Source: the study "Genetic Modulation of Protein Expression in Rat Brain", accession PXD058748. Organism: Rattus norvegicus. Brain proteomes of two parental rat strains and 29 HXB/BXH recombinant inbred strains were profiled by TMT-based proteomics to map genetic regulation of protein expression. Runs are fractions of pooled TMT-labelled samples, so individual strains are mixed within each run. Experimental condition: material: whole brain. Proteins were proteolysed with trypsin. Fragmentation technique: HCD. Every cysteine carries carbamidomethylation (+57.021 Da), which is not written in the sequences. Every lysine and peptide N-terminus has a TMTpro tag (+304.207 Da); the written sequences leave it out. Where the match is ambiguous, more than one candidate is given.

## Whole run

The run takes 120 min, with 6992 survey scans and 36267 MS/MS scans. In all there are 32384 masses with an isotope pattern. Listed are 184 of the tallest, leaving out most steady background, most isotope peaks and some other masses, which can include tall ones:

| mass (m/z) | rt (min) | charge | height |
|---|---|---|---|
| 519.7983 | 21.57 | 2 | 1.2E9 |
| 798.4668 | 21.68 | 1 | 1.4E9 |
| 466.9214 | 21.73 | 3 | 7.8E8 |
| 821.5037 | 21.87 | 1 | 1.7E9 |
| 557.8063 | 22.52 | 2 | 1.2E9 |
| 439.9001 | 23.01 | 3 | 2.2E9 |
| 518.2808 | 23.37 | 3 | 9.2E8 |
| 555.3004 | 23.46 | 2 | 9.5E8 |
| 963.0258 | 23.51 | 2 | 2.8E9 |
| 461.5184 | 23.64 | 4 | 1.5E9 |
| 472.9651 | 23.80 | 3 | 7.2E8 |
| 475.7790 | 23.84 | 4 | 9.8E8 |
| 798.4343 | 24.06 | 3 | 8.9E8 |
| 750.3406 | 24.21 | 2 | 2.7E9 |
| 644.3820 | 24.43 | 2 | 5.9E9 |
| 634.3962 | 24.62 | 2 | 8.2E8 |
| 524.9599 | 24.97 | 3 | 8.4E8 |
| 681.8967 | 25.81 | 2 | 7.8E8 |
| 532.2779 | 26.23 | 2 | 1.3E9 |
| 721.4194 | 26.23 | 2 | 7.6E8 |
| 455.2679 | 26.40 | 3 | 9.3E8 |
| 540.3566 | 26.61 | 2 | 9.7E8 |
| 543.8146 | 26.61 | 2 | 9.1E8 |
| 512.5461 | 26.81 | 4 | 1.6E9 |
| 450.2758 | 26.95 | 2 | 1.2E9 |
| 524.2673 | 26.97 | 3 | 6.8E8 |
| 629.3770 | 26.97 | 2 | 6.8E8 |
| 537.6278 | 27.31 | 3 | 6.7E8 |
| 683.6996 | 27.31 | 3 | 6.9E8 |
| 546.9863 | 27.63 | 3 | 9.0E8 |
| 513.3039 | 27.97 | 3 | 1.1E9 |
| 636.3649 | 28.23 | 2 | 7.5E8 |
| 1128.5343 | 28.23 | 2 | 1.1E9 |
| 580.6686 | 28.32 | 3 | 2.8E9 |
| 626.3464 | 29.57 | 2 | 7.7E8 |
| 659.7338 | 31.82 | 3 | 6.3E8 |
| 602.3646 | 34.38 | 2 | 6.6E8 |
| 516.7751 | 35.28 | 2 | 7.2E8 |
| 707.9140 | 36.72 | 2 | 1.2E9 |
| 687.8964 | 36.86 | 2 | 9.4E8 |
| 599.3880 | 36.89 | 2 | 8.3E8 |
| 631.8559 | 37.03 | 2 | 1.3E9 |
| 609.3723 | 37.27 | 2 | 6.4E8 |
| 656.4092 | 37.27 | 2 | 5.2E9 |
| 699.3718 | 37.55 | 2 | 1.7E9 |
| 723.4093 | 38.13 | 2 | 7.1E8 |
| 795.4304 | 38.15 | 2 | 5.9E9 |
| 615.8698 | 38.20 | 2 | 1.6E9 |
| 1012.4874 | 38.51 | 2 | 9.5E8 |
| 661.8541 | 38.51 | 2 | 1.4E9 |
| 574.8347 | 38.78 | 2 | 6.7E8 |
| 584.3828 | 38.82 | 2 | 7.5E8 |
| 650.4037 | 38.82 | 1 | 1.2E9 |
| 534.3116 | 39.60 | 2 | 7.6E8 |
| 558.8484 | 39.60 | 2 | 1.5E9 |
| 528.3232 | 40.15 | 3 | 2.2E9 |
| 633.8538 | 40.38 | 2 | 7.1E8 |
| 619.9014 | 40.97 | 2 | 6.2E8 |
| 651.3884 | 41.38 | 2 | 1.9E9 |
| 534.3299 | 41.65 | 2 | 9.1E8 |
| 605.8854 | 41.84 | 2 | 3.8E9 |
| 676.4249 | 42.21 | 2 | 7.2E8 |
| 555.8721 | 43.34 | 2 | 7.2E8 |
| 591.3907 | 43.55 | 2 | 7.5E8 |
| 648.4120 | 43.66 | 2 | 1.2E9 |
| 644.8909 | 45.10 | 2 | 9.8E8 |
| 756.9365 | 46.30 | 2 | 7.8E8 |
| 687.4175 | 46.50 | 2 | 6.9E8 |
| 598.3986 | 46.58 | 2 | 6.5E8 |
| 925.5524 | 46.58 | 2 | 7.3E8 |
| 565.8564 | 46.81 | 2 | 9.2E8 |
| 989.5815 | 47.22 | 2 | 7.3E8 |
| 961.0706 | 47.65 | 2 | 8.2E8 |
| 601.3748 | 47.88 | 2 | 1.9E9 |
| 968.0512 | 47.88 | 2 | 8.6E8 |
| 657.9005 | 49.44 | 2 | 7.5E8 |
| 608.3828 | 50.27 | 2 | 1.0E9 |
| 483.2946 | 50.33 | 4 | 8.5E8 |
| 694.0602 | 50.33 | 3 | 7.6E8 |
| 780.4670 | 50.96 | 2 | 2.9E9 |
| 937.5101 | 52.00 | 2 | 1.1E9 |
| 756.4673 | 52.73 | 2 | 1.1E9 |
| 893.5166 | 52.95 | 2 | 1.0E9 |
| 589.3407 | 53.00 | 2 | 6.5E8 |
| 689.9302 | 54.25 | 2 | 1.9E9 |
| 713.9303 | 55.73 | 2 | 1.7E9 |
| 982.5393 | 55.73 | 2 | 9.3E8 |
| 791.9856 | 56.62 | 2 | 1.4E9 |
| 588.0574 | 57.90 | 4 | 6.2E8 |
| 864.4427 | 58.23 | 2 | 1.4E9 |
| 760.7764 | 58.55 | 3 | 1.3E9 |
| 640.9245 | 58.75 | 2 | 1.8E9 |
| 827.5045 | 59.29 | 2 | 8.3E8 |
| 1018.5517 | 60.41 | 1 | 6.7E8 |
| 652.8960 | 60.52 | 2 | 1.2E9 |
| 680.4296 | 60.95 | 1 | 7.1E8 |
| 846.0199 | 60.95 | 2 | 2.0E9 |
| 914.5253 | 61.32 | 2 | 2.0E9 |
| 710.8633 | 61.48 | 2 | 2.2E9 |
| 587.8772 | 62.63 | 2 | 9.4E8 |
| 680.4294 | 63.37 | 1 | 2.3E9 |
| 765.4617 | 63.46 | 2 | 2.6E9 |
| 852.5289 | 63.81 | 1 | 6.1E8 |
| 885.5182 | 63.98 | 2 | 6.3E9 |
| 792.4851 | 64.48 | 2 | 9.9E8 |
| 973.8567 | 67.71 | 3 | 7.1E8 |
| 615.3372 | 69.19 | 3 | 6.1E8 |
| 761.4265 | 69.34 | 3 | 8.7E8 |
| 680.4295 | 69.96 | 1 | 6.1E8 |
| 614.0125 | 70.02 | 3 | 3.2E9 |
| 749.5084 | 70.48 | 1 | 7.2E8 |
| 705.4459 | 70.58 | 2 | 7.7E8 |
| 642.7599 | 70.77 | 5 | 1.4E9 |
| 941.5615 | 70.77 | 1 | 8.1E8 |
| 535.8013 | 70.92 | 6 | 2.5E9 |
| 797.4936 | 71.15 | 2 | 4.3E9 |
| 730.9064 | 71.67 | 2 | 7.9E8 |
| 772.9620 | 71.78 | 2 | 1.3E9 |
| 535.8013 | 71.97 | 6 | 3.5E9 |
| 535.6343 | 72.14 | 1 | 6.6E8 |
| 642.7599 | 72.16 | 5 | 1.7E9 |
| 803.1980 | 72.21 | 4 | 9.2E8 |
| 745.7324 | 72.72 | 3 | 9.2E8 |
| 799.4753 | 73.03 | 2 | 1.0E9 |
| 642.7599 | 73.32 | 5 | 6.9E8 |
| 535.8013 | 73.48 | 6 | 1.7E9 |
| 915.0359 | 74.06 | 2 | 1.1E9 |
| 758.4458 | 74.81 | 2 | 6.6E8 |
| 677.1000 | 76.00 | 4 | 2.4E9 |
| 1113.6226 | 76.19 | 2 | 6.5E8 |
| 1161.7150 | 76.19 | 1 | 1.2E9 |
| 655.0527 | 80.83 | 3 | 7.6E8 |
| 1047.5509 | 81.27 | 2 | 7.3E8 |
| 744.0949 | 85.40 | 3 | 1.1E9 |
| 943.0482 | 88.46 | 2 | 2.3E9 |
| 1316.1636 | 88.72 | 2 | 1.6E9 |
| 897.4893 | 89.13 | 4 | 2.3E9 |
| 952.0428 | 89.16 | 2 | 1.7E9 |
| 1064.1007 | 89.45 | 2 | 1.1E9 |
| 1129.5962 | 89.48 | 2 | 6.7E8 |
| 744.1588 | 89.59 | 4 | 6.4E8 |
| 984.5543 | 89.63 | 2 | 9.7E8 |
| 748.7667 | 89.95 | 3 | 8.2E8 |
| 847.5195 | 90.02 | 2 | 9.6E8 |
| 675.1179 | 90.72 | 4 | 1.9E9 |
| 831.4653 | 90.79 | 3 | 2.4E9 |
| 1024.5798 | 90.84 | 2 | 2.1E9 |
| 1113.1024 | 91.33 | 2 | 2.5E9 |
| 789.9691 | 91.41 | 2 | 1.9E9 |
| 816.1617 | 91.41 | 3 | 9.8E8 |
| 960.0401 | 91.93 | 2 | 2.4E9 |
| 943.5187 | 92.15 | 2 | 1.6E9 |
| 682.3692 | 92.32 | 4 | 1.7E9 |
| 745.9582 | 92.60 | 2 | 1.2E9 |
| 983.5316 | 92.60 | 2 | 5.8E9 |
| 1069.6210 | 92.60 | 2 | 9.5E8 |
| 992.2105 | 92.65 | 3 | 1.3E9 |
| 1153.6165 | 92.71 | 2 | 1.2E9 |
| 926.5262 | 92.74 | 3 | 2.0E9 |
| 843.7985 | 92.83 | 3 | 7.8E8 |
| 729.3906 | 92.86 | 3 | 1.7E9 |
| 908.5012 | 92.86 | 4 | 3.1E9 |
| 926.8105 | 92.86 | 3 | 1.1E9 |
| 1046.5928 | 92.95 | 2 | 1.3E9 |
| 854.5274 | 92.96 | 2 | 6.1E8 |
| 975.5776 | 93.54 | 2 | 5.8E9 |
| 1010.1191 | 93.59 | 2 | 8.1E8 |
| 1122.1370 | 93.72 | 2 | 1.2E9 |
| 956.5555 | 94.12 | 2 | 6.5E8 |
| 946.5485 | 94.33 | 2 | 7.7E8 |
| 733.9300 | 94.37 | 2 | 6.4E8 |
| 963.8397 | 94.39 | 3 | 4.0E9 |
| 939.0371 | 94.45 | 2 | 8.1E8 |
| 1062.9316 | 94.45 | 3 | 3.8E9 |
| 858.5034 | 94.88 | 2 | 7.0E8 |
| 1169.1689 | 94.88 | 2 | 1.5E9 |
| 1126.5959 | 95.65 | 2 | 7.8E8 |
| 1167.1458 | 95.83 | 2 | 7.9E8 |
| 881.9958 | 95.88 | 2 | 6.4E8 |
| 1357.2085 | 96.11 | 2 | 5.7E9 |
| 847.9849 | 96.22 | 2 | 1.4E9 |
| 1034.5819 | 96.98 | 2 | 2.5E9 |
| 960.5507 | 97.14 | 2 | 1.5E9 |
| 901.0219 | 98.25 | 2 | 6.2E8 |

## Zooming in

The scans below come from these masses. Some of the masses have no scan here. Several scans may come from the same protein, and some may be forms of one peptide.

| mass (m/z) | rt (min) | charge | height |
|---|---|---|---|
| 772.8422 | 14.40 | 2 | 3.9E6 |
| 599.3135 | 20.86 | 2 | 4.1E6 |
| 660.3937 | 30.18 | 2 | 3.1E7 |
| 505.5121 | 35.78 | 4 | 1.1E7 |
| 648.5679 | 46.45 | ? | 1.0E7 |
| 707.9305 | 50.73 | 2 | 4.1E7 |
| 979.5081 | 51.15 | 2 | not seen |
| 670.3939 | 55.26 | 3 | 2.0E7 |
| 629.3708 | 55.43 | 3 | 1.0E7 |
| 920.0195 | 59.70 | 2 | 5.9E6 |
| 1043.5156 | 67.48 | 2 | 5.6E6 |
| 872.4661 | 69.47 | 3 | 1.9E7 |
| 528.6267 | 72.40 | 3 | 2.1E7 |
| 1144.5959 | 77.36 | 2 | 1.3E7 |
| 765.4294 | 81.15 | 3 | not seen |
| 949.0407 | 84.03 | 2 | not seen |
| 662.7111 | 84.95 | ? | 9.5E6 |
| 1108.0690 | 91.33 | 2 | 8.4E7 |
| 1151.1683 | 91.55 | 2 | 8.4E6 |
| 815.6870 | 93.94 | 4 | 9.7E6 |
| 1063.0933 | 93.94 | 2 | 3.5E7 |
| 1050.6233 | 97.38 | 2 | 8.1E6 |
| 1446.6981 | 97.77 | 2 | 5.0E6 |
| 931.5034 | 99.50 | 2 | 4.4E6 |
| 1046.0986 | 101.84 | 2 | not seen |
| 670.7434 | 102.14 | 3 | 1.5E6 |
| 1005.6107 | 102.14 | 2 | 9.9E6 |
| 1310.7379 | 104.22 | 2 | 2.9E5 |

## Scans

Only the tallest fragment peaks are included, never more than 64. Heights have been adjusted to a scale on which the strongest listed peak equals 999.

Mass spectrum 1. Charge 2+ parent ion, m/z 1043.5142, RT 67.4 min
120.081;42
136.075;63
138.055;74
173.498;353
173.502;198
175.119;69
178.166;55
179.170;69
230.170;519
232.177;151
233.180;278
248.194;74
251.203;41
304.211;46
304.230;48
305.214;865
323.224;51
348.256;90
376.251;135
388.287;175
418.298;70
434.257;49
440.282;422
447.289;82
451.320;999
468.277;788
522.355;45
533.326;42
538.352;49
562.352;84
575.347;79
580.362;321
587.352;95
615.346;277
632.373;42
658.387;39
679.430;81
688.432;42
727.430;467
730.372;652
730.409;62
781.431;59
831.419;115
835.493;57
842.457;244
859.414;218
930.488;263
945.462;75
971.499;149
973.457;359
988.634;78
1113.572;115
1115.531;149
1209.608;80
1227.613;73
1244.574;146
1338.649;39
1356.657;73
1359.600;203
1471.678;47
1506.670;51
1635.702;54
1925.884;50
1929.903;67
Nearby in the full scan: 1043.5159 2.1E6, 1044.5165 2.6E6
Fragment ions: 451.320 = y1+, 580.362 = y2+, 727.430 = y3+, 842.457 = y4+, 971.499 = y5+, 1113.572 = y7+, 1227.613 = y8+, 1356.657 = y9+, 1471.678 = y10+, 468.277 = b1+, 615.346 = b2+, 730.372 = b3+, 859.414 = b4+, 973.457 = b5+, 1115.531 = b7+, 1244.574 = b8+, 1359.600 = b9+, 1506.670 = b10+, 1635.702 = b11+, 562.352 = y2-H2O+, 1209.608 = y8-H2O+, 1338.649 = y9-H2O+, 440.282 = a1+, 587.352 = a2+, 831.419 = a4+, 945.462 = a5+, 120.081 = immonium F, 136.075 = immonium Y, 305.214 = tag ion
Interpretation: YFDENAAEDFEK 99%

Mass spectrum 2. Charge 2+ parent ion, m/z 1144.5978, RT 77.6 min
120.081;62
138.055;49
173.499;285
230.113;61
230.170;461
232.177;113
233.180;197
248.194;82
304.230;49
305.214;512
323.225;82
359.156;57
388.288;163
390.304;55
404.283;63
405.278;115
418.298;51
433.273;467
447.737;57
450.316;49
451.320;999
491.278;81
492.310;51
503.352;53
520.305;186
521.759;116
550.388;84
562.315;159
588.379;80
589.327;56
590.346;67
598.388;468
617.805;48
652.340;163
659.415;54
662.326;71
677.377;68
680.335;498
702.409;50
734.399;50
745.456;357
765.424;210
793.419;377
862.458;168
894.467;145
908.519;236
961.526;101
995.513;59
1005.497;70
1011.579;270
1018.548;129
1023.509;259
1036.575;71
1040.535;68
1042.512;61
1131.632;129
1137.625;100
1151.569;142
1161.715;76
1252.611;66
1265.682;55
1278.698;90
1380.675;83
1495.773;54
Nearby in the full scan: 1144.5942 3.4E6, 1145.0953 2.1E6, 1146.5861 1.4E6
Fragment ions: 451.320 = y1+, 598.388 = y2+, 745.456 = y3+, 908.519 = y4+, 1036.575 = y5+, 1137.625 = y6+, 1265.682 = y7+, 1495.773 = y9+, 433.273 = b1+, 520.305 = b2+, 680.335 = b3+, 793.419 = b4+, 894.467 = b5+, 1023.509 = b6+, 1151.569 = b7+, 1252.611 = b8+, 1380.675 = b9+, 662.326 = b3-H2O+, 1005.497 = b6-H2O+, 405.278 = a1+, 492.310 = a2+, 652.340 = a3+, 765.424 = a4+, 995.513 = a6+, 230.113 = internal QT, 359.156 = internal TEQ, 120.081 = immonium F, 305.214 = tag ion
Interpretation: QSCITEQTQYFFK 99%

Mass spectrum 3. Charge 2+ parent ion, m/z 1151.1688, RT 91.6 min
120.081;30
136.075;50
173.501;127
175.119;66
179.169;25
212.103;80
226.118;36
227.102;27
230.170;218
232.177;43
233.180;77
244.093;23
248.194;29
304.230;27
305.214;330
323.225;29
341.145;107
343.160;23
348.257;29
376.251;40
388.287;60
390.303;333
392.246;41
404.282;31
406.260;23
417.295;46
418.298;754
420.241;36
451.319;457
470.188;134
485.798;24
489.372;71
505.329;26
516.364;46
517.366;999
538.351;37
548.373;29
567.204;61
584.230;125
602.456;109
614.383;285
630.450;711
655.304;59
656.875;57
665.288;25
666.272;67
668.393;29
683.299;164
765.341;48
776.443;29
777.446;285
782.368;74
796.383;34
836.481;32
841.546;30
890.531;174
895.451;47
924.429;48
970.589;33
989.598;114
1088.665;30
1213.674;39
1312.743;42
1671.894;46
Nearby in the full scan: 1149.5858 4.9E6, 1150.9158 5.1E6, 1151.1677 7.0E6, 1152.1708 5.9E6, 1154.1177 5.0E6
Fragment ions: 451.319 = y1+, 614.383 = y2+, 777.446 = y3+, 890.531 = y4+, 989.598 = y5+, 1088.665 = y6+, 1671.894 = y11+, 418.298 = b1+, 517.366 = b2+, 630.450 = b3+, 841.546 = b5+, 970.589 = b6+, 1213.674 = b8+, 1312.743 = b9+, 390.303 = a1+, 489.372 = a2+, 602.456 = a3+, 212.103 = internal PN, 244.093 = internal NE, 341.145 = internal PNE, 343.160 = internal ENV, 470.188 = internal PNEE, 584.230 = internal PNEEN, 683.299 = internal PNEENV, 136.075 = immonium Y, 305.214 = tag ion
Interpretation: IVIPNEENVVIYYK 99%

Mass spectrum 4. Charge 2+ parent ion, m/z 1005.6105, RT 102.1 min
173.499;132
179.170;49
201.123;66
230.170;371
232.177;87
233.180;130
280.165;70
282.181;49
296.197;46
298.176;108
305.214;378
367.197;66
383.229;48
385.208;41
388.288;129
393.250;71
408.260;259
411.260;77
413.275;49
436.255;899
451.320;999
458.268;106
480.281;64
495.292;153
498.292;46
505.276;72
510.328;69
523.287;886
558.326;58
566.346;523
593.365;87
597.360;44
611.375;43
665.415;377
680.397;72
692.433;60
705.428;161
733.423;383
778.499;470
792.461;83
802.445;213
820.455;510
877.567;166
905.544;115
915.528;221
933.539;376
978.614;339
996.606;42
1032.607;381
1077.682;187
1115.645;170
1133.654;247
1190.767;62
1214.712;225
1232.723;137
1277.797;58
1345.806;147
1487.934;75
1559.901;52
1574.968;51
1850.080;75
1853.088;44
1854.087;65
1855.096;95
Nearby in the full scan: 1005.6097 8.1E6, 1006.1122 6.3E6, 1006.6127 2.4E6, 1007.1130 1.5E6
Fragment ions: 451.320 = y1+, 566.346 = y2+, 665.415 = y3+, 778.499 = y4+, 877.567 = y5+, 978.614 = y6+, 1077.682 = y7+, 1190.767 = y8+, 1277.797 = y9+, 1487.934 = y11+, 1574.968 = y12+, 436.255 = b1+, 523.287 = b2+, 733.423 = b4+, 820.455 = b5+, 933.539 = b6+, 1032.607 = b7+, 1133.654 = b8+, 1232.723 = b9+, 1345.806 = b10+, 1559.901 = b12+, 505.276 = b2-H2O+, 802.445 = b5-H2O+, 915.528 = b6-H2O+, 1115.645 = b8-H2O+, 1214.712 = b9-H2O+, 408.260 = a1+, 495.292 = a2+, 705.428 = a4+, 792.461 = a5+, 905.544 = a6+, 996.606 = p-H2O++, 201.123 = internal LS, 280.165 = internal SPL-H2O, 298.176 = internal SPL, 385.208 = internal SPLS, 411.260 = internal PLSI, 413.275 = internal LSIV, 510.328 = internal PLSIV, 611.375 = internal PLSIVT, 305.214 = tag ion
Interpretation: MSPLSIVTVLVDK 99%

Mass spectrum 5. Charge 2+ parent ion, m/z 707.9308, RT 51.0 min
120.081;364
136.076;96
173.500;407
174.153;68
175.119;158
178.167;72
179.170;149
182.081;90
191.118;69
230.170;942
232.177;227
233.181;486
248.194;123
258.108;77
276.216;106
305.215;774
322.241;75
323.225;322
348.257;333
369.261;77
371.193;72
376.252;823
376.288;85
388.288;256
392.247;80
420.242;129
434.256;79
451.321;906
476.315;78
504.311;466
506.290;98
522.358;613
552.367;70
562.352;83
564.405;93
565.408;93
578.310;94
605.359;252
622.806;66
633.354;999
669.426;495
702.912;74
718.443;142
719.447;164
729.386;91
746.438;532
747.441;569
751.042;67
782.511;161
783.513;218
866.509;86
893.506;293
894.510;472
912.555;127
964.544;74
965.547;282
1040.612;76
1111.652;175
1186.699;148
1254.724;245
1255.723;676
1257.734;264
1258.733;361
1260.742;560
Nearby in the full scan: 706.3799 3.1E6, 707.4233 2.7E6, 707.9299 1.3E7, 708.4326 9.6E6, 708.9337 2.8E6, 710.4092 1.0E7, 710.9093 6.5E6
Fragment ions: 451.321 = y1+, 522.358 = y2+, 669.426 = y3+, 782.511 = y4+, 376.252 = b1+, 504.311 = b2+, 633.354 = b3+, 746.438 = b4+, 893.506 = b5+, 964.544 = b6+, 348.257 = a1+, 476.315 = a2+, 605.359 = a3+, 718.443 = a4+, 258.108 = internal QE, 371.193 = internal QEI, 120.081 = immonium F, 305.215 = tag ion
Interpretation: AQEIFAK 99%

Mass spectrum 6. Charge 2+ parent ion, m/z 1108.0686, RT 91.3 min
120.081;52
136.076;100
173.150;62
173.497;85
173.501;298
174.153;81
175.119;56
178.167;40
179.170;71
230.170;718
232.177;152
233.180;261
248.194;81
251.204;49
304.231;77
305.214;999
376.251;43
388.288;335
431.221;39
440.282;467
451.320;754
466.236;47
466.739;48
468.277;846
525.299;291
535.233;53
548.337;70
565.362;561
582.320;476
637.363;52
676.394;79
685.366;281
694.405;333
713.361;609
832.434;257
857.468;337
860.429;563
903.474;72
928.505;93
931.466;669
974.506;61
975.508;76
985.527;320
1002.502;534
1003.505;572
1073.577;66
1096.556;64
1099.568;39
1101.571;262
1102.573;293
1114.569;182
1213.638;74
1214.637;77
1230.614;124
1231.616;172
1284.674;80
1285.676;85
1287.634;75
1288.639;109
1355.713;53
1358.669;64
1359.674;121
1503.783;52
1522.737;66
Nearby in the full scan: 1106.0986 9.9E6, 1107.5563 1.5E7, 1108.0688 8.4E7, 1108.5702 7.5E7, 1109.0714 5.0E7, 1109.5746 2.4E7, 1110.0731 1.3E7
Fragment ions: 451.320 = y1+, 565.362 = y2+, 694.405 = y3+, 857.468 = y4+, 928.505 = y5+, 985.527 = y6+, 1114.569 = y7+, 1213.638 = y8+, 1284.674 = y9+, 1355.713 = y10+, 468.277 = b1+, 525.299 = b2+, 582.320 = b3+, 713.361 = b4+, 860.429 = b5+, 931.466 = b6+, 1002.502 = b7+, 1101.571 = b8+, 1230.614 = b9+, 1287.634 = b10+, 1358.669 = b11+, 548.337 = y2-NH3+, 676.394 = y3-H2O+, 1096.556 = y7-H2O+, 440.282 = a1+, 685.366 = a4+, 832.434 = a5+, 903.474 = a6+, 974.506 = a7+, 1073.577 = a8+, 120.081 = immonium F, 136.076 = immonium Y, 305.214 = tag ion, 1003.505 = b7+ isotope, 1102.573 = b8+ isotope, 1214.637 = y8+ isotope, 1231.616 = b9+ isotope, 1285.676 = y9+ isotope, 1288.639 = b10+ isotope
Interpretation: YGGMFAAVEGAYENK 99%

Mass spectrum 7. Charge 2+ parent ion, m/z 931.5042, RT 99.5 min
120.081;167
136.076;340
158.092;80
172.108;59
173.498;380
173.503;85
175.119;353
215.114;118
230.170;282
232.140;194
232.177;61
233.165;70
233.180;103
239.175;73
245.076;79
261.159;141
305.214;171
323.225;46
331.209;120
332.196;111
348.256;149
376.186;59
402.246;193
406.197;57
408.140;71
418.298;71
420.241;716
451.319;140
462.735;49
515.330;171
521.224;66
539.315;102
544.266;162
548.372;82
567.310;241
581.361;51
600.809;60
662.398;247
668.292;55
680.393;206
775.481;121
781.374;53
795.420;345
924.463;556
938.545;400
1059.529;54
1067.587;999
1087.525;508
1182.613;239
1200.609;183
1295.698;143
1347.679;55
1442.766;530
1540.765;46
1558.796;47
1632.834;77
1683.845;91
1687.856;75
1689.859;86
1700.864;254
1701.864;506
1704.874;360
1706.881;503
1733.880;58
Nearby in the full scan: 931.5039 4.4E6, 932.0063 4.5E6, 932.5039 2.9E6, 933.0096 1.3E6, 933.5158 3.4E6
Fragment ions: 175.119 = y1+, 232.140 = y2+, 331.209 = y3+, 402.246 = y4+, 515.330 = y5+, 662.398 = y6+, 775.481 = y7+, 938.545 = y8+, 1067.587 = y9+, 1182.613 = y10+, 1295.698 = y11+, 1442.766 = y12+, 420.241 = b1+, 567.310 = b2+, 680.393 = b3+, 795.420 = b4+, 924.463 = b5+, 1087.525 = b6+, 1200.609 = b7+, 1347.679 = b8+, 158.092 = y1-NH3+, 215.114 = y2-NH3+, 539.315 = a2+, 1059.529 = a6+, 233.165 = internal FL-CO, 245.076 = internal DE, 261.159 = internal FL, 332.196 = internal FLA, 376.186 = internal FLD, 406.197 = internal EYI, 408.140 = internal DEY, 521.224 = internal LDEY, 120.081 = immonium F, 136.076 = immonium Y, 305.214 = tag ion
Interpretation: DFLDEYIFLAVGR 99%

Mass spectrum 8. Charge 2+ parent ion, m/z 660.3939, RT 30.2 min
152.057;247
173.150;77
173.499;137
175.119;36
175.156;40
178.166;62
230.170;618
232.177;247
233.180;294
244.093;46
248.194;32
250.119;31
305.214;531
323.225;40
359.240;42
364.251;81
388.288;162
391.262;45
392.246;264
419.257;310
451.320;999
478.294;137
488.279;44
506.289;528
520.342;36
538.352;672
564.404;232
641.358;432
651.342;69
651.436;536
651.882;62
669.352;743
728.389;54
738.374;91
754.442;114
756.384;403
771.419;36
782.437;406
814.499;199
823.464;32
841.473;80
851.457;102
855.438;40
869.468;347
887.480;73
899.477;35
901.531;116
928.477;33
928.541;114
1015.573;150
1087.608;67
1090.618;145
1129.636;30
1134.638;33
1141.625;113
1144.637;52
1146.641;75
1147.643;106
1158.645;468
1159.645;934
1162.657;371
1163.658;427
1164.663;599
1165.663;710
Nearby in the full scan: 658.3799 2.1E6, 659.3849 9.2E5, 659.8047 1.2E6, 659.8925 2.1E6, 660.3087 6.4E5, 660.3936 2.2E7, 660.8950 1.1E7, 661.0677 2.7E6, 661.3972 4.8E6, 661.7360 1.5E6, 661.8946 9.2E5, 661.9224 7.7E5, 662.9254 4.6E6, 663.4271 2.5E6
Fragment ions: 451.320 = y1+, 564.404 = y2+, 651.436 = y3+, 814.499 = y4+, 901.531 = y5+, 419.257 = b2+, 506.289 = b3+, 669.352 = b4+, 756.384 = b5+, 869.468 = b6+, 488.279 = b3-H2O+, 651.342 = b4-H2O+, 738.374 = b5-H2O+, 851.457 = b6-H2O+, 391.262 = a2+, 478.294 = a3+, 641.358 = a4+, 728.389 = a5+, 841.473 = a6+, 651.882 = p-NH3++, 305.214 = tag ion
Interpretation: GGSYSIK 65%; GGSYSLK 15%; none of these 20%
These differ only by I and L, which have the same mass.

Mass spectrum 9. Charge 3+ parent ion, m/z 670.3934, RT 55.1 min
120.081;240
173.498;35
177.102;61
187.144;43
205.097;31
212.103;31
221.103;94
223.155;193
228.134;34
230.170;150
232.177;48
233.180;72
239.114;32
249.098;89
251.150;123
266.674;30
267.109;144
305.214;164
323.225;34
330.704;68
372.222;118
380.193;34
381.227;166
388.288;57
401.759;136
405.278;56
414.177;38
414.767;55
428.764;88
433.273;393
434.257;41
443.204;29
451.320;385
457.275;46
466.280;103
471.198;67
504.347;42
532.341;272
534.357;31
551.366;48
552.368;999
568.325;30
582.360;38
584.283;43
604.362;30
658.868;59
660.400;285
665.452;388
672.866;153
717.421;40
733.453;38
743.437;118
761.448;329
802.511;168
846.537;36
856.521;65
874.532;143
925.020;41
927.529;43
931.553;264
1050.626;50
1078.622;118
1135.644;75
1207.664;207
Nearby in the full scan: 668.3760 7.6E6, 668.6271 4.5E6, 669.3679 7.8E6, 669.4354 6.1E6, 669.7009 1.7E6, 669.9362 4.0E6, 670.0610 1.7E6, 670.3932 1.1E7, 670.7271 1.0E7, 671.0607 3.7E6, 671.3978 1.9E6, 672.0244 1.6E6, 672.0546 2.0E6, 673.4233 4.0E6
Fragment ions: 451.320 = y1+, 552.368 = y2+, 665.452 = y3+, 802.511 = y4+, 401.759 = y4++, 466.280 = y5++, 1135.644 = y7+, 568.325 = y7++, 433.273 = b1+, 532.341 = b2+, 660.400 = b3+, 761.448 = b4+, 874.532 = b5+, 931.553 = b6+, 1078.622 = b7+, 1207.664 = b8+, 672.866 = b9++, 534.357 = y2-H2O+, 457.275 = y5-H2O++, 743.437 = b4-H2O+, 856.521 = b5-H2O+, 405.278 = a1+, 504.347 = a2+, 733.453 = a4+, 846.537 = a5+, 1050.626 = a7+, 177.102 = internal GF-CO, 205.097 = internal GF, 223.155 = internal HI-CO, 228.134 = internal VQ, 239.114 = internal EH-CO, 249.098 = internal EH-H2O, 251.150 = internal HI, 267.109 = internal EH, 380.193 = internal EHI, 414.177 = internal FEH, 471.198 = internal GFEH, 120.081 = immonium F, 305.214 = tag ion
Interpretation: QVQTIGFEHITK 99%

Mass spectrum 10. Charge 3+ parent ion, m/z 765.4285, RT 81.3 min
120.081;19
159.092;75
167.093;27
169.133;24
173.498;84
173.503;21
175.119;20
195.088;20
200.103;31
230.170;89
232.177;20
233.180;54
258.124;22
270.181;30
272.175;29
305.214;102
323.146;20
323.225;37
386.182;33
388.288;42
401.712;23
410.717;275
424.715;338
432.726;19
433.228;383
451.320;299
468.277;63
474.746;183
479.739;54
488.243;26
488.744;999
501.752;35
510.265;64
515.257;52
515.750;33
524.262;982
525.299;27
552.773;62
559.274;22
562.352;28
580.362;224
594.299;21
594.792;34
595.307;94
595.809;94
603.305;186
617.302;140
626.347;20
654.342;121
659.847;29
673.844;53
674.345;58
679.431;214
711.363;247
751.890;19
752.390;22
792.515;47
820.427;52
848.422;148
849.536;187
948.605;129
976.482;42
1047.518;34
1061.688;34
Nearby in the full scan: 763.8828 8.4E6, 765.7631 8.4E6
Fragment ions: 451.320 = y1+, 580.362 = y2+, 679.431 = y3+, 792.515 = y4+, 849.536 = y5+, 948.605 = y6+, 1061.688 = y7+, 468.277 = b1+, 525.299 = b2+, 654.342 = b3+, 711.363 = b4+, 848.422 = b5+, 424.715 = b5++, 976.482 = b6+, 488.744 = b6++, 1047.518 = b7+, 524.262 = b7++, 617.302 = b8++, 673.844 = b9++, 751.890 = b11++, 562.352 = y2-H2O+, 479.739 = b6-H2O++, 515.257 = b7-H2O++, 515.750 = b7-NH3++, 626.347 = a3+, 820.427 = a5+, 167.093 = internal GH-CO, 195.088 = internal GH, 200.103 = internal QA, 258.124 = internal AW, 270.181 = internal IVG, 323.146 = internal GHQ, 386.182 = internal QAW, 159.092 = immonium W, 305.214 = tag ion, 674.345 = b9++ isotope, 752.390 = b11++ isotope
Interpretation: YGEGHQAWIVGIVEK 99%

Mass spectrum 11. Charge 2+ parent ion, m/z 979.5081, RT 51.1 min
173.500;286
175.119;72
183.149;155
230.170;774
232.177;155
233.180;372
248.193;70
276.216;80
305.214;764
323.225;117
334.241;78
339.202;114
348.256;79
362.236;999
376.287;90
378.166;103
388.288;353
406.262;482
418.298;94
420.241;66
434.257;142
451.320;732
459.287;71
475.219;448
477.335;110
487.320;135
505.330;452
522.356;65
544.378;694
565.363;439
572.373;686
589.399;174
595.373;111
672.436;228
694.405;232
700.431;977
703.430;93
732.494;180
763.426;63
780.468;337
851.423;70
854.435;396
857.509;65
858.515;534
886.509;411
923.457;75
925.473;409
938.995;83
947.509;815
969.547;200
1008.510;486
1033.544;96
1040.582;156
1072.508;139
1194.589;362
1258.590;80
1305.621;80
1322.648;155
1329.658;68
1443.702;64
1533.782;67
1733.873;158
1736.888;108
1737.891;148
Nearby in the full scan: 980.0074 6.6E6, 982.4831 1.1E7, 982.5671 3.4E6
Fragment ions: 451.320 = y1+, 565.363 = y2+, 694.405 = y3+, 854.435 = y4+, 925.473 = y5+, 1072.508 = y6+, 1258.590 = y7+, 362.236 = b1+, 459.287 = b2+, 572.373 = b3+, 700.431 = b4+, 886.509 = b5+, 1033.544 = b6+, 1008.510 = y6-CH4SO+, 1194.589 = y7-CH4SO+, 1322.648 = y8-CH4SO+, 969.547 = b6-CH4SO+, 1040.582 = b7-CH4SO+, 1329.658 = b9-CH4SO+, 1443.702 = b10-CH4SO+, 334.241 = a1+, 544.378 = a3+, 672.436 = a4+, 858.515 = a5+, 947.509 = p-CH4SO++, 339.202 = internal PIQ, 305.214 = tag ion
Interpretation: GPIQWM(+15.99)ACENK 99%

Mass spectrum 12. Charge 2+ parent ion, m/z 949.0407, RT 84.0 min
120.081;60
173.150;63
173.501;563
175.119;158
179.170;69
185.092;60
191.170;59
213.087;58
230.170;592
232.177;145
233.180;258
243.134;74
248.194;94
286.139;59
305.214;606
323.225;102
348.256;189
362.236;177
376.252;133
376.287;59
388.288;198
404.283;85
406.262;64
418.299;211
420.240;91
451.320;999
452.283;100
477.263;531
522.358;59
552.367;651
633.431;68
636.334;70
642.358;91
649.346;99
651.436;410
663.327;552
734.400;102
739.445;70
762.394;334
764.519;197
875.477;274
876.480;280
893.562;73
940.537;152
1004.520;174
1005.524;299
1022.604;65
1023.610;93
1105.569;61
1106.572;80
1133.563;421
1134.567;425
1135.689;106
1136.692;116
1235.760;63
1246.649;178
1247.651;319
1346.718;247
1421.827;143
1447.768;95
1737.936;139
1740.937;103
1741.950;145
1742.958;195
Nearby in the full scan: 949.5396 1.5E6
Fragment ions: 451.320 = y1+, 552.367 = y2+, 651.436 = y3+, 764.519 = y4+, 893.562 = y5+, 1022.604 = y6+, 1135.689 = y7+, 362.236 = b1+, 477.263 = b2+, 663.327 = b4+, 762.394 = b5+, 875.477 = b6+, 1004.520 = b7+, 1133.563 = b8+, 1246.649 = b9+, 633.431 = y3-H2O+, 734.400 = a5+, 1105.569 = a8+, 940.537 = p-NH3++, 243.134 = internal LE, 286.139 = internal GEV, 305.214 = tag ion, 876.480 = b6+ isotope, 1106.572 = a8+ isotope, 1134.567 = b8+ isotope, 1136.692 = y7+ isotope
Interpretation: GDGEVLEEIVTK 99%

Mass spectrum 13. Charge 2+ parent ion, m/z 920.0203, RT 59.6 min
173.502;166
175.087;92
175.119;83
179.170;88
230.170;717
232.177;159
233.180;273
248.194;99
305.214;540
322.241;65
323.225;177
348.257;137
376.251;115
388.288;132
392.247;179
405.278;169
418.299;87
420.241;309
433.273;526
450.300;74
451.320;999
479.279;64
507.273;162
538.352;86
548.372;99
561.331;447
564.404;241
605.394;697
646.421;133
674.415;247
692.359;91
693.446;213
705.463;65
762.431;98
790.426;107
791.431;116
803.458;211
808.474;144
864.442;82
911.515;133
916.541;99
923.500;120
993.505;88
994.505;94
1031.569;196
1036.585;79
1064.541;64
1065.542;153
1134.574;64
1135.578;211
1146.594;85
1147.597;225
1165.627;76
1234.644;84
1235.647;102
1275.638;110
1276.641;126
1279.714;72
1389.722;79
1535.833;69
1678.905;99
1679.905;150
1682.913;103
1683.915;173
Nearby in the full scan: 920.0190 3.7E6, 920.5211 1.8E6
Fragment ions: 451.320 = y1+, 564.404 = y2+, 693.446 = y3+, 808.474 = y4+, 923.500 = y5+, 1036.585 = y6+, 1165.627 = y7+, 433.273 = b1+, 561.331 = b2+, 674.415 = b3+, 803.458 = b4+, 916.541 = b5+, 1031.569 = b6+, 1146.594 = b7+, 1275.638 = b8+, 405.278 = a1+, 646.421 = a3+, 911.515 = p-NH3++, 305.214 = tag ion, 1276.641 = b8+ isotope
Interpretation: QQLELDDELK 99%

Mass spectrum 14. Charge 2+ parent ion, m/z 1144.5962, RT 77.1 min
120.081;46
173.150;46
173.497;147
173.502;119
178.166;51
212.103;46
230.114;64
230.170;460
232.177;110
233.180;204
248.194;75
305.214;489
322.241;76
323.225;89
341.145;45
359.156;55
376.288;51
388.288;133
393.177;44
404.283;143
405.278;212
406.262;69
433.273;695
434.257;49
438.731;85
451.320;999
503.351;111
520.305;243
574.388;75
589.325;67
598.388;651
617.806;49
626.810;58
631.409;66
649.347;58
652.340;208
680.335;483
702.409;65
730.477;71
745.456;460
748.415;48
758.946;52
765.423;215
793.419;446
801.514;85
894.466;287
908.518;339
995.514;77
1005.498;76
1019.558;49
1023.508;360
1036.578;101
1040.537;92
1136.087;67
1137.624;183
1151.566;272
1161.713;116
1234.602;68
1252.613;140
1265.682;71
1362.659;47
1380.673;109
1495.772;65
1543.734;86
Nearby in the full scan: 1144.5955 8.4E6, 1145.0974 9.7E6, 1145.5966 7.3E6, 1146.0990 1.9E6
Same precursor as scan 2. Recurring here: that scan's y1+, y2+, y3+, y4+, y5+, y6+, y7+ and y9+.
Fragment ions: 451.320 = y1+, 598.388 = y2+, 745.456 = y3+, 908.518 = y4+, 1036.578 = y5+, 1137.624 = y6+, 1265.682 = y7+, 1495.772 = y9+, 433.273 = b1+, 520.305 = b2+, 680.335 = b3+, 793.419 = b4+, 894.466 = b5+, 1023.508 = b6+, 1151.566 = b7+, 1252.613 = b8+, 1380.673 = b9+, 1543.734 = b10+, 1019.558 = y5-NH3+, 1005.498 = b6-H2O+, 1234.602 = b8-H2O+, 1362.659 = b9-H2O+, 405.278 = a1+, 652.340 = a3+, 765.423 = a4+, 995.514 = a6+, 1136.087 = p-NH3++, 212.103 = internal QT-H2O, 230.114 = internal QT, 341.145 = internal TEQ-H2O, 359.156 = internal TEQ, 393.177 = internal TQY, 120.081 = immonium F, 305.214 = tag ion
Interpretation: QSCITEQTQYFFK 99%

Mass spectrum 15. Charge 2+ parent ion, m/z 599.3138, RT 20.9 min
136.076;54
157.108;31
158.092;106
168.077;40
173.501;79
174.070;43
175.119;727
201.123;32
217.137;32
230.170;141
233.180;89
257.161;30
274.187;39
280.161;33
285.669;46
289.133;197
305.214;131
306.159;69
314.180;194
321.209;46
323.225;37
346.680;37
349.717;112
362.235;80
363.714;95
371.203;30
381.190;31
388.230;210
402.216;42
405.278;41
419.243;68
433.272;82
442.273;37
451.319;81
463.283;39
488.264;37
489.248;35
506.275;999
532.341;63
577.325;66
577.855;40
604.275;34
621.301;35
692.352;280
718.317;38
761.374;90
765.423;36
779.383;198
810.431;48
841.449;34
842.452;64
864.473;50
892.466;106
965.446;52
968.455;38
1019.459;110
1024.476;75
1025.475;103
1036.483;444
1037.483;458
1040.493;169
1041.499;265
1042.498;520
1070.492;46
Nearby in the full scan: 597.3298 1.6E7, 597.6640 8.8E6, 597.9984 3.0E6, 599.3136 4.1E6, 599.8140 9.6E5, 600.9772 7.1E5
Fragment ions: 175.119 = y1+, 306.159 = y2+, 419.243 = y3+, 506.275 = y4+, 621.301 = y5+, 362.235 = b1+, 463.283 = b2+, 577.325 = b3+, 692.352 = b4+, 779.383 = b5+, 892.466 = b6+, 157.108 = y1-H2O+, 158.092 = y1-NH3+, 289.133 = y2-NH3+, 402.216 = y3-NH3+, 488.264 = y4-H2O+, 489.248 = y4-NH3+, 604.275 = y5-NH3+, 718.317 = y6-NH3+, 761.374 = b5-H2O+, 864.473 = a6+, 201.123 = internal SL, 305.214 = tag ion
Interpretation: GTNDSLMR 99%

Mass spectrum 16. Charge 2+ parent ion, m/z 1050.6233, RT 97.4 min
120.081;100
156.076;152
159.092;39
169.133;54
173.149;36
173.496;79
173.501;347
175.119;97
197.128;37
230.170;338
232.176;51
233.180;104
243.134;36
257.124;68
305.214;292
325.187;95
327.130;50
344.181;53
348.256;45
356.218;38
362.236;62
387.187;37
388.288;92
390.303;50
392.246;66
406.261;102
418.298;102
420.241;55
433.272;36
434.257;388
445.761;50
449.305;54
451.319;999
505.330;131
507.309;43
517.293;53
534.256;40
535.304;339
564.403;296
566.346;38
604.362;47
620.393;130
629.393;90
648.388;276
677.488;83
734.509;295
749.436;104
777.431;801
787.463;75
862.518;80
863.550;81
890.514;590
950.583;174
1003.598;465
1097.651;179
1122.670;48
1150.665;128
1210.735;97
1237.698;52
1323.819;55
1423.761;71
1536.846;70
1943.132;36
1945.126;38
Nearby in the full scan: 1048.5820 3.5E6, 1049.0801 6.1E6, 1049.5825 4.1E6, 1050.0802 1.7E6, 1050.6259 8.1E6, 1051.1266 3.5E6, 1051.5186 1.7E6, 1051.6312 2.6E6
Fragment ions: 451.319 = y1+, 564.403 = y2+, 677.488 = y3+, 734.509 = y4+, 863.550 = y5+, 950.583 = y6+, 1097.651 = y7+, 1210.735 = y8+, 1323.819 = y9+, 434.257 = b1+, 535.304 = b2+, 648.388 = b3+, 777.431 = b4+, 890.514 = b5+, 1003.598 = b6+, 1150.665 = b7+, 1237.698 = b8+, 1423.761 = b10+, 1536.846 = b11+, 517.293 = b2-H2O+, 406.261 = a1+, 507.309 = a2+, 620.393 = a3+, 749.436 = a4+, 862.518 = a5+, 1122.670 = a7+, 243.134 = internal IE, 344.181 = internal TIE, 356.218 = internal IEI, 387.187 = internal SEGL, 120.081 = immonium F, 305.214 = tag ion
Interpretation: ETIEILFSEGLIK 99%

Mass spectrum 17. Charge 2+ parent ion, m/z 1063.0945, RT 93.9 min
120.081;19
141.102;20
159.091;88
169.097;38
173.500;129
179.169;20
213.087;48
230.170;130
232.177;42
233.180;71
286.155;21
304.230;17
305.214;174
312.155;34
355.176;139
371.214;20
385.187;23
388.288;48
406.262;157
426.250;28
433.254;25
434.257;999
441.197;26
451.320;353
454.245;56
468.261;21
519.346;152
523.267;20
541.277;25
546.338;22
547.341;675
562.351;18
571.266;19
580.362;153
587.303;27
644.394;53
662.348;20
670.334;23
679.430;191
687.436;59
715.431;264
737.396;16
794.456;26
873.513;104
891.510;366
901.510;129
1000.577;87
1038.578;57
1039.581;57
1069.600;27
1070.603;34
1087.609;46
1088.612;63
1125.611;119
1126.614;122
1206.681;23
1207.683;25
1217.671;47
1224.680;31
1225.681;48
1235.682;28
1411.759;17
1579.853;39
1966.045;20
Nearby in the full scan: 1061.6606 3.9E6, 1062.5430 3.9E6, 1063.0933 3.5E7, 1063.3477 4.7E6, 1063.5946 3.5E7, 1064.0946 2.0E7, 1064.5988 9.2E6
Fragment ions: 451.320 = y1+, 580.362 = y2+, 679.430 = y3+, 794.456 = y4+, 891.510 = y5+, 1038.578 = y6+, 1125.611 = y7+, 1224.680 = y8+, 434.257 = b1+, 547.341 = b2+, 644.394 = b3+, 715.431 = b4+, 901.510 = b5+, 1000.577 = b6+, 1087.609 = b7+, 562.351 = y2-H2O+, 1069.600 = b7-H2O+, 406.262 = a1+, 519.346 = a2+, 687.436 = a4+, 873.513 = a5+, 141.102 = internal PA-CO, 169.097 = internal PA, 213.087 = internal PD, 286.155 = internal WV, 312.155 = internal PDV, 355.176 = internal PAW, 441.197 = internal PDVE, 454.245 = internal PAWV, 468.261 = internal LPAW, 541.277 = internal PAWVS, 120.081 = immonium F, 159.091 = immonium W, 305.214 = tag ion, 1039.581 = y6+ isotope, 1070.603 = b7-H2O+ isotope, 1126.614 = y7+ isotope
Interpretation: ELPAWVSFPDVEK 99%

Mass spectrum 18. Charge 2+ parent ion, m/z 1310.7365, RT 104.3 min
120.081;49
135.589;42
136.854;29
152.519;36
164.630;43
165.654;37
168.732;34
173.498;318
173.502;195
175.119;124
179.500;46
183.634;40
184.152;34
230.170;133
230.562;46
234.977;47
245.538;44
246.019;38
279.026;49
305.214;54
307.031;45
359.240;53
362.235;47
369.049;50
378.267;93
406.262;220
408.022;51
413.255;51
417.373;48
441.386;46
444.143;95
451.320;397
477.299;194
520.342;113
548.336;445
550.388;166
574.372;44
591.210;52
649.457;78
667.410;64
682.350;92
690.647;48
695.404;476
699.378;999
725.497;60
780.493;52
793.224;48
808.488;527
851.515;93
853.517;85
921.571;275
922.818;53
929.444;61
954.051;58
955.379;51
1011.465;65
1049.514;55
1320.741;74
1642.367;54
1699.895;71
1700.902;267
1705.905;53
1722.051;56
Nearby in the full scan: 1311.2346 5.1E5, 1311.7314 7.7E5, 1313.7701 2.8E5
Fragment ions: 175.119 = y1+, 359.240 = y3+, 699.378 = y7+, 1699.895 = y16+, 406.262 = b1+, 477.299 = b2+, 548.336 = b3+, 695.404 = b4+, 808.488 = b5+, 921.571 = b6+, 682.350 = y7-NH3+, 378.267 = a1+, 520.342 = a3+, 667.410 = a4+, 780.493 = a5+, 120.081 = immonium F, 305.214 = tag ion
Interpretation: TAAFLLPILSQIYADGPGEALR 90%

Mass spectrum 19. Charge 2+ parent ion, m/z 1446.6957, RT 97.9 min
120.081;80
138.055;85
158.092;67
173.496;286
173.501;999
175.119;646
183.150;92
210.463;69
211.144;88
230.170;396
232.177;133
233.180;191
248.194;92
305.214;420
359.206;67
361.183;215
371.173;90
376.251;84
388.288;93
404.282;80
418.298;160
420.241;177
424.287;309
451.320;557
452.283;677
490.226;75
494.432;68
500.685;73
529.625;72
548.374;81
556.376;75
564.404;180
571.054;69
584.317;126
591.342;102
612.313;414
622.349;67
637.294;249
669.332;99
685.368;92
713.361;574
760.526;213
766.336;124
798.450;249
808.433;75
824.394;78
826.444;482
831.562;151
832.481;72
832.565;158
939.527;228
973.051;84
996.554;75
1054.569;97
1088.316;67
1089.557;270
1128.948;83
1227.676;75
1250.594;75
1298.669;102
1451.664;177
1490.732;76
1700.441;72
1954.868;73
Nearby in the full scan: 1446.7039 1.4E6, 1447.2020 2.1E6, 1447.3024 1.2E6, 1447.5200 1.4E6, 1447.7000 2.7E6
Fragment ions: 175.119 = y1+, 361.183 = y3+, 490.226 = y4+, 637.294 = y5+, 766.336 = y6+, 1089.557 = y9+, 1451.664 = y12+, 452.283 = b1+, 612.313 = b2+, 713.361 = b3+, 826.444 = b4+, 939.527 = b5+, 996.554 = b6+, 158.092 = y1-NH3+, 808.433 = b4-H2O+, 424.287 = a1+, 584.317 = a2+, 685.368 = a3+, 798.450 = a4+, 183.150 = internal PI-CO, 211.144 = internal PI, 371.173 = internal CPI, 120.081 = immonium F, 305.214 = tag ion
Interpretation: FCTLLGGTTADAMCPILEFEADR 99%

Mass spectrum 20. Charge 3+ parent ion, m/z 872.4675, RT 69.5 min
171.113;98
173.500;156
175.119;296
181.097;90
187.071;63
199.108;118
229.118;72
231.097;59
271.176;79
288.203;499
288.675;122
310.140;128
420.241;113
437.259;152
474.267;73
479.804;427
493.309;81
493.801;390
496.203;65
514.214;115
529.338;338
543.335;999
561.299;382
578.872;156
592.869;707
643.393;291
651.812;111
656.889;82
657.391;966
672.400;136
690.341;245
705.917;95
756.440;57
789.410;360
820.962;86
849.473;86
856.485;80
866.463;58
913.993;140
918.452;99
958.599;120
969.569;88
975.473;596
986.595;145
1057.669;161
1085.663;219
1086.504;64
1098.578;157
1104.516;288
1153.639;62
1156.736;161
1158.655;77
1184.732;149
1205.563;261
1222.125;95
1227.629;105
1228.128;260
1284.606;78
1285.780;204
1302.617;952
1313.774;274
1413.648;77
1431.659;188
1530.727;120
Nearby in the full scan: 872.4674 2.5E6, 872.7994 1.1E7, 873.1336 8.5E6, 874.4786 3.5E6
Fragment ions: 175.119 = y1+, 288.203 = y2+, 474.267 = y4+, 561.299 = y5+, 690.341 = y6+, 789.410 = y7+, 918.452 = y8+, 975.473 = y9+, 1104.516 = y10+, 1205.563 = y11+, 1302.617 = y12+, 651.812 = y12++, 1431.659 = y13+, 1530.727 = y14+, 1098.578 = y20++, 420.241 = b1+, 288.675 = b2++, 437.259 = b5++, 986.595 = b6+, 493.801 = b6++, 1085.663 = b7+, 543.335 = b7++, 1184.732 = b8+, 592.869 = b8++, 1313.774 = b9+, 657.391 = b9++, 705.917 = b10++, 756.440 = b11++, 820.962 = b12++, 849.473 = b13++, 913.993 = b14++, 271.176 = y2-NH3+, 1086.504 = y10-H2O+, 1284.606 = y12-H2O+, 1413.648 = y13-H2O+, 672.400 = b3-NH3+, 856.485 = b5-NH3+, 969.569 = b6-NH3+, 958.599 = a6+, 1057.669 = a7+, 1156.736 = a8+, 1285.780 = a9+, 866.463 = p-H2O+++, 171.113 = internal PT-CO, 181.097 = internal PT-H2O, 187.071 = internal EG, 199.108 = internal PT, 229.118 = internal VE, 231.097 = internal TE, 514.214 = internal PTEGE
Interpretation: DRLPSIVVEPTEGEVESGELR 99%

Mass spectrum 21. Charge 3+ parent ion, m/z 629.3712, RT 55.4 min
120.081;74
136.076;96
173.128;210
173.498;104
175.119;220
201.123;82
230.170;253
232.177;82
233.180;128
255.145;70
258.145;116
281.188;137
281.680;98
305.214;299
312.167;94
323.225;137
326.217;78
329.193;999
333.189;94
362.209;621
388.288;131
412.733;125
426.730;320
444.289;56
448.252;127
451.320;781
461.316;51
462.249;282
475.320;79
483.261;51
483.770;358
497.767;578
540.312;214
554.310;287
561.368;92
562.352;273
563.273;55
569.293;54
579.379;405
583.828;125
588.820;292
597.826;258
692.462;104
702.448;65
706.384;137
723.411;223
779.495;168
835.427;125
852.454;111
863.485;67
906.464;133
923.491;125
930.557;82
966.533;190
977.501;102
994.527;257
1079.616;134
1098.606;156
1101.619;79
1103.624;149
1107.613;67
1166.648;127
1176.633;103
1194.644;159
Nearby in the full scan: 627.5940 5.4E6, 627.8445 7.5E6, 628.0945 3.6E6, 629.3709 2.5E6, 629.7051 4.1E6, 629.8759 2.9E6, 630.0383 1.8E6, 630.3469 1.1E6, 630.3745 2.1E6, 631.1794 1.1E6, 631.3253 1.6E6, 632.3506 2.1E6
Fragment ions: 451.320 = y1+, 579.379 = y2+, 692.462 = y3+, 779.495 = y4+, 461.316 = b1+, 723.411 = b3+, 362.209 = b3++, 852.454 = b4+, 426.730 = b4++, 923.491 = b5+, 462.249 = b5++, 994.527 = b6+, 497.767 = b6++, 1107.613 = b7+, 554.310 = b7++, 1194.644 = b8+, 597.826 = b8++, 561.368 = y2-H2O+, 562.352 = y2-NH3+, 281.680 = y2-NH3++, 706.384 = b3-NH3+, 835.427 = b4-NH3+, 906.464 = b5-NH3+, 977.501 = b6-NH3+, 1176.633 = b8-H2O+, 588.820 = b8-H2O++, 966.533 = a6+, 1079.616 = a7+, 1166.648 = a8+, 173.128 = internal LS-CO, 201.123 = internal LS, 120.081 = immonium F, 305.214 = tag ion
Interpretation: RFDEAALSIQK 99%

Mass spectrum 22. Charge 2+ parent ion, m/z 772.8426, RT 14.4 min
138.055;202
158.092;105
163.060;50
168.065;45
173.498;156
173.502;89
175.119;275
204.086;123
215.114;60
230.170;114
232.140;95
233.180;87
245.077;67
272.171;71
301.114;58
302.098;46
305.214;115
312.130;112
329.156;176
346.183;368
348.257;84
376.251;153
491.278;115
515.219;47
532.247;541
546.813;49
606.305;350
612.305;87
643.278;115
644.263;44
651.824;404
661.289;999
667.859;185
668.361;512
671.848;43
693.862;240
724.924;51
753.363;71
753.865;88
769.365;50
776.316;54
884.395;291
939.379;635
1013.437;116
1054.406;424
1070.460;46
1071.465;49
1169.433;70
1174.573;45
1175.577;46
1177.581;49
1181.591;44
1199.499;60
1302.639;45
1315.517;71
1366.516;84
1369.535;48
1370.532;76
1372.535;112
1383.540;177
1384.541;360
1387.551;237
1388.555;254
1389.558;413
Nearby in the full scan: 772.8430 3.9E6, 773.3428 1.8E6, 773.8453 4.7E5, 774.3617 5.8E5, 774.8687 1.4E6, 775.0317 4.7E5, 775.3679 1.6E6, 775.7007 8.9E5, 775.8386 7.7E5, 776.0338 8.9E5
Fragment ions: 175.119 = y1+, 232.140 = y2+, 346.183 = y3+, 532.247 = y5+, 661.289 = y6+, 776.316 = y7+, 939.379 = y8+, 1054.406 = y9+, 1169.433 = y10+, 376.251 = b1+, 491.278 = b2+, 606.305 = b3+, 769.365 = b4+, 884.395 = b5+, 1013.437 = b6+, 1070.460 = b7+, 1199.499 = b8+, 158.092 = y1-NH3+, 215.114 = y2-NH3+, 329.156 = y3-NH3+, 515.219 = y5-NH3+, 643.278 = y6-H2O+, 644.263 = y6-NH3+, 348.257 = a1+, 245.077 = internal DE, 301.114 = internal GEN, 302.098 = internal DEG, 305.214 = tag ion, 1071.465 = b7+ isotope
Interpretation: ADDYDEGENGR 99%

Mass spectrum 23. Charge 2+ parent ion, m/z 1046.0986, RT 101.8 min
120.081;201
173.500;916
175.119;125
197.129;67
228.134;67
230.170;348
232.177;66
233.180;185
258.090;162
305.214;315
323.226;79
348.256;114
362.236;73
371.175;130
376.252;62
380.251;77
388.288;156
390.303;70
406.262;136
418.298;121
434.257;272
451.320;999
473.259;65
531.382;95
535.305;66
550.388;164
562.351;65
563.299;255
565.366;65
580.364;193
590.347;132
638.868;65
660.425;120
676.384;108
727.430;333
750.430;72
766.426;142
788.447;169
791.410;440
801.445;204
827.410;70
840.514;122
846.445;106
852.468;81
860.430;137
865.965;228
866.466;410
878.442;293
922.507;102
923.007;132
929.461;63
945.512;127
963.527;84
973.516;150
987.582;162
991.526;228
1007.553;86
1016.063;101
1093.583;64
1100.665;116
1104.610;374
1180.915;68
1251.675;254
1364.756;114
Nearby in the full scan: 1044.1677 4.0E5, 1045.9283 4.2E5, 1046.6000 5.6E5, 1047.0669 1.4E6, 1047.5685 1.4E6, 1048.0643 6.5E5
Fragment ions: 451.320 = y1+, 580.364 = y2+, 727.430 = y3+, 840.514 = y4+, 987.582 = y5+, 1100.665 = y6+, 434.257 = b1+, 563.299 = b2+, 676.384 = b3+, 791.410 = b4+, 878.442 = b5+, 991.526 = b6+, 1104.610 = b7+, 1251.675 = b8+, 1364.756 = b9+, 562.351 = y2-H2O+, 860.430 = b5-H2O+, 973.516 = b6-H2O+, 406.262 = a1+, 535.305 = a2+, 963.527 = a6+, 120.081 = immonium F, 305.214 = tag ion
Interpretation: EELDSILFLFEK 99%

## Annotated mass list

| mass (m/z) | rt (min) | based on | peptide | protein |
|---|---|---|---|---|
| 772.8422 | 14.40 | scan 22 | ADDYDEGENGR | Pcdh19 |
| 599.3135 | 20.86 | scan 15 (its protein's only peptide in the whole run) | GTNDSLMR | Des (rests on one peptide) |
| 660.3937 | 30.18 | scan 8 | GGSYSIK (uncertain) | Becn1, if the peptide is right |
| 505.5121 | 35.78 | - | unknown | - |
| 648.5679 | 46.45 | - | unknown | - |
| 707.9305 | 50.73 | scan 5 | AQEIFAK | Cacna2d1 |
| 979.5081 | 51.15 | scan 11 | GPIQWM(+15.99)ACENK | Cacna2d1 |
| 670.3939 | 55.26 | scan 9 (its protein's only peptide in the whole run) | QVQTIGFEHITK | Tbce (rests on one peptide) |
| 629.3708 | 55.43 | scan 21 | RFDEAALSIQK | Napg |
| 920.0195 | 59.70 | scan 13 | QQLELDDELK | Becn1 |
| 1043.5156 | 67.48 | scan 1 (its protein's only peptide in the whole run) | YFDENAAEDFEK | Usp15 (rests on one peptide) |
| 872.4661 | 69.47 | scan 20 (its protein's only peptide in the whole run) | DRLPSIVVEPTEGEVESGELR | Lbh (rests on one peptide) |
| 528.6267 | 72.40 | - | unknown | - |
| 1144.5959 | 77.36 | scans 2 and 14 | QSCITEQTQYFFK | Cacna2d1 |
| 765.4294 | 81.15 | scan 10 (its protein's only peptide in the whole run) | YGEGHQAWIVGIVEK | Selenide, water dikinase 2 (A0A8I6AUE8) (rests on one peptide) |
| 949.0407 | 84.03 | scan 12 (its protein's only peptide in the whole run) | GDGEVLEEIVTK | Arl6ip4 (rests on one peptide) |
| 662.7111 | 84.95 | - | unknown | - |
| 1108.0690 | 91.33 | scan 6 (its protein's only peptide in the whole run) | YGGMFAAVEGAYENK | Crmp1 (rests on one peptide) |
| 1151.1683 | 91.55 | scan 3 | IVIPNEENVVIYYK | Mtrex |
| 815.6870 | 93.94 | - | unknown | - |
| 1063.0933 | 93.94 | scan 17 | ELPAWVSFPDVEK | Esyt1 |
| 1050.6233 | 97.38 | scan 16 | ETIEILFSEGLIK | Mtrex |
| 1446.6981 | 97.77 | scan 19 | FCTLLGGTTADAMCPILEFEADR | Atp6v0d1 |
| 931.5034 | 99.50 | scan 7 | DFLDEYIFLAVGR | Ddx3x |
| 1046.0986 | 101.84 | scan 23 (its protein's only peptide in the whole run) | EELDSILFLFEK | Ralgapa2 (rests on one peptide) |
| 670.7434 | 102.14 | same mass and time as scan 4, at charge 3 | MSPLSIVTVLVDK | Acot9 |
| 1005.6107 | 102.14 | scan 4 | MSPLSIVTVLVDK | Acot9 |
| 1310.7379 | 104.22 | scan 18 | TAAFLLPILSQIYADGPGEALR | Ddx3x |

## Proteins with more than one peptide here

- Scans 2, 5, 11 and 14: 3 peptides of Voltage-dependent calcium channel subunit alpha-2/delta-1 (Cacna2d1, P54290). These scans cover residues 368-374, 396-406 and 960-972 of its 1091 residues.
- Scans 3 and 16: 2 peptides of Exosome RNA helicase MTR4 (Mtrex, A0A8I5ZXU0). These scans cover residues 465-477 and 615-628 of its 1109 residues.
- Scans 7 and 18: 2 peptides of RNA helicase (Ddx3x, D4ADE8). These scans cover residues 231-252 and 395-407 of its 662 residues.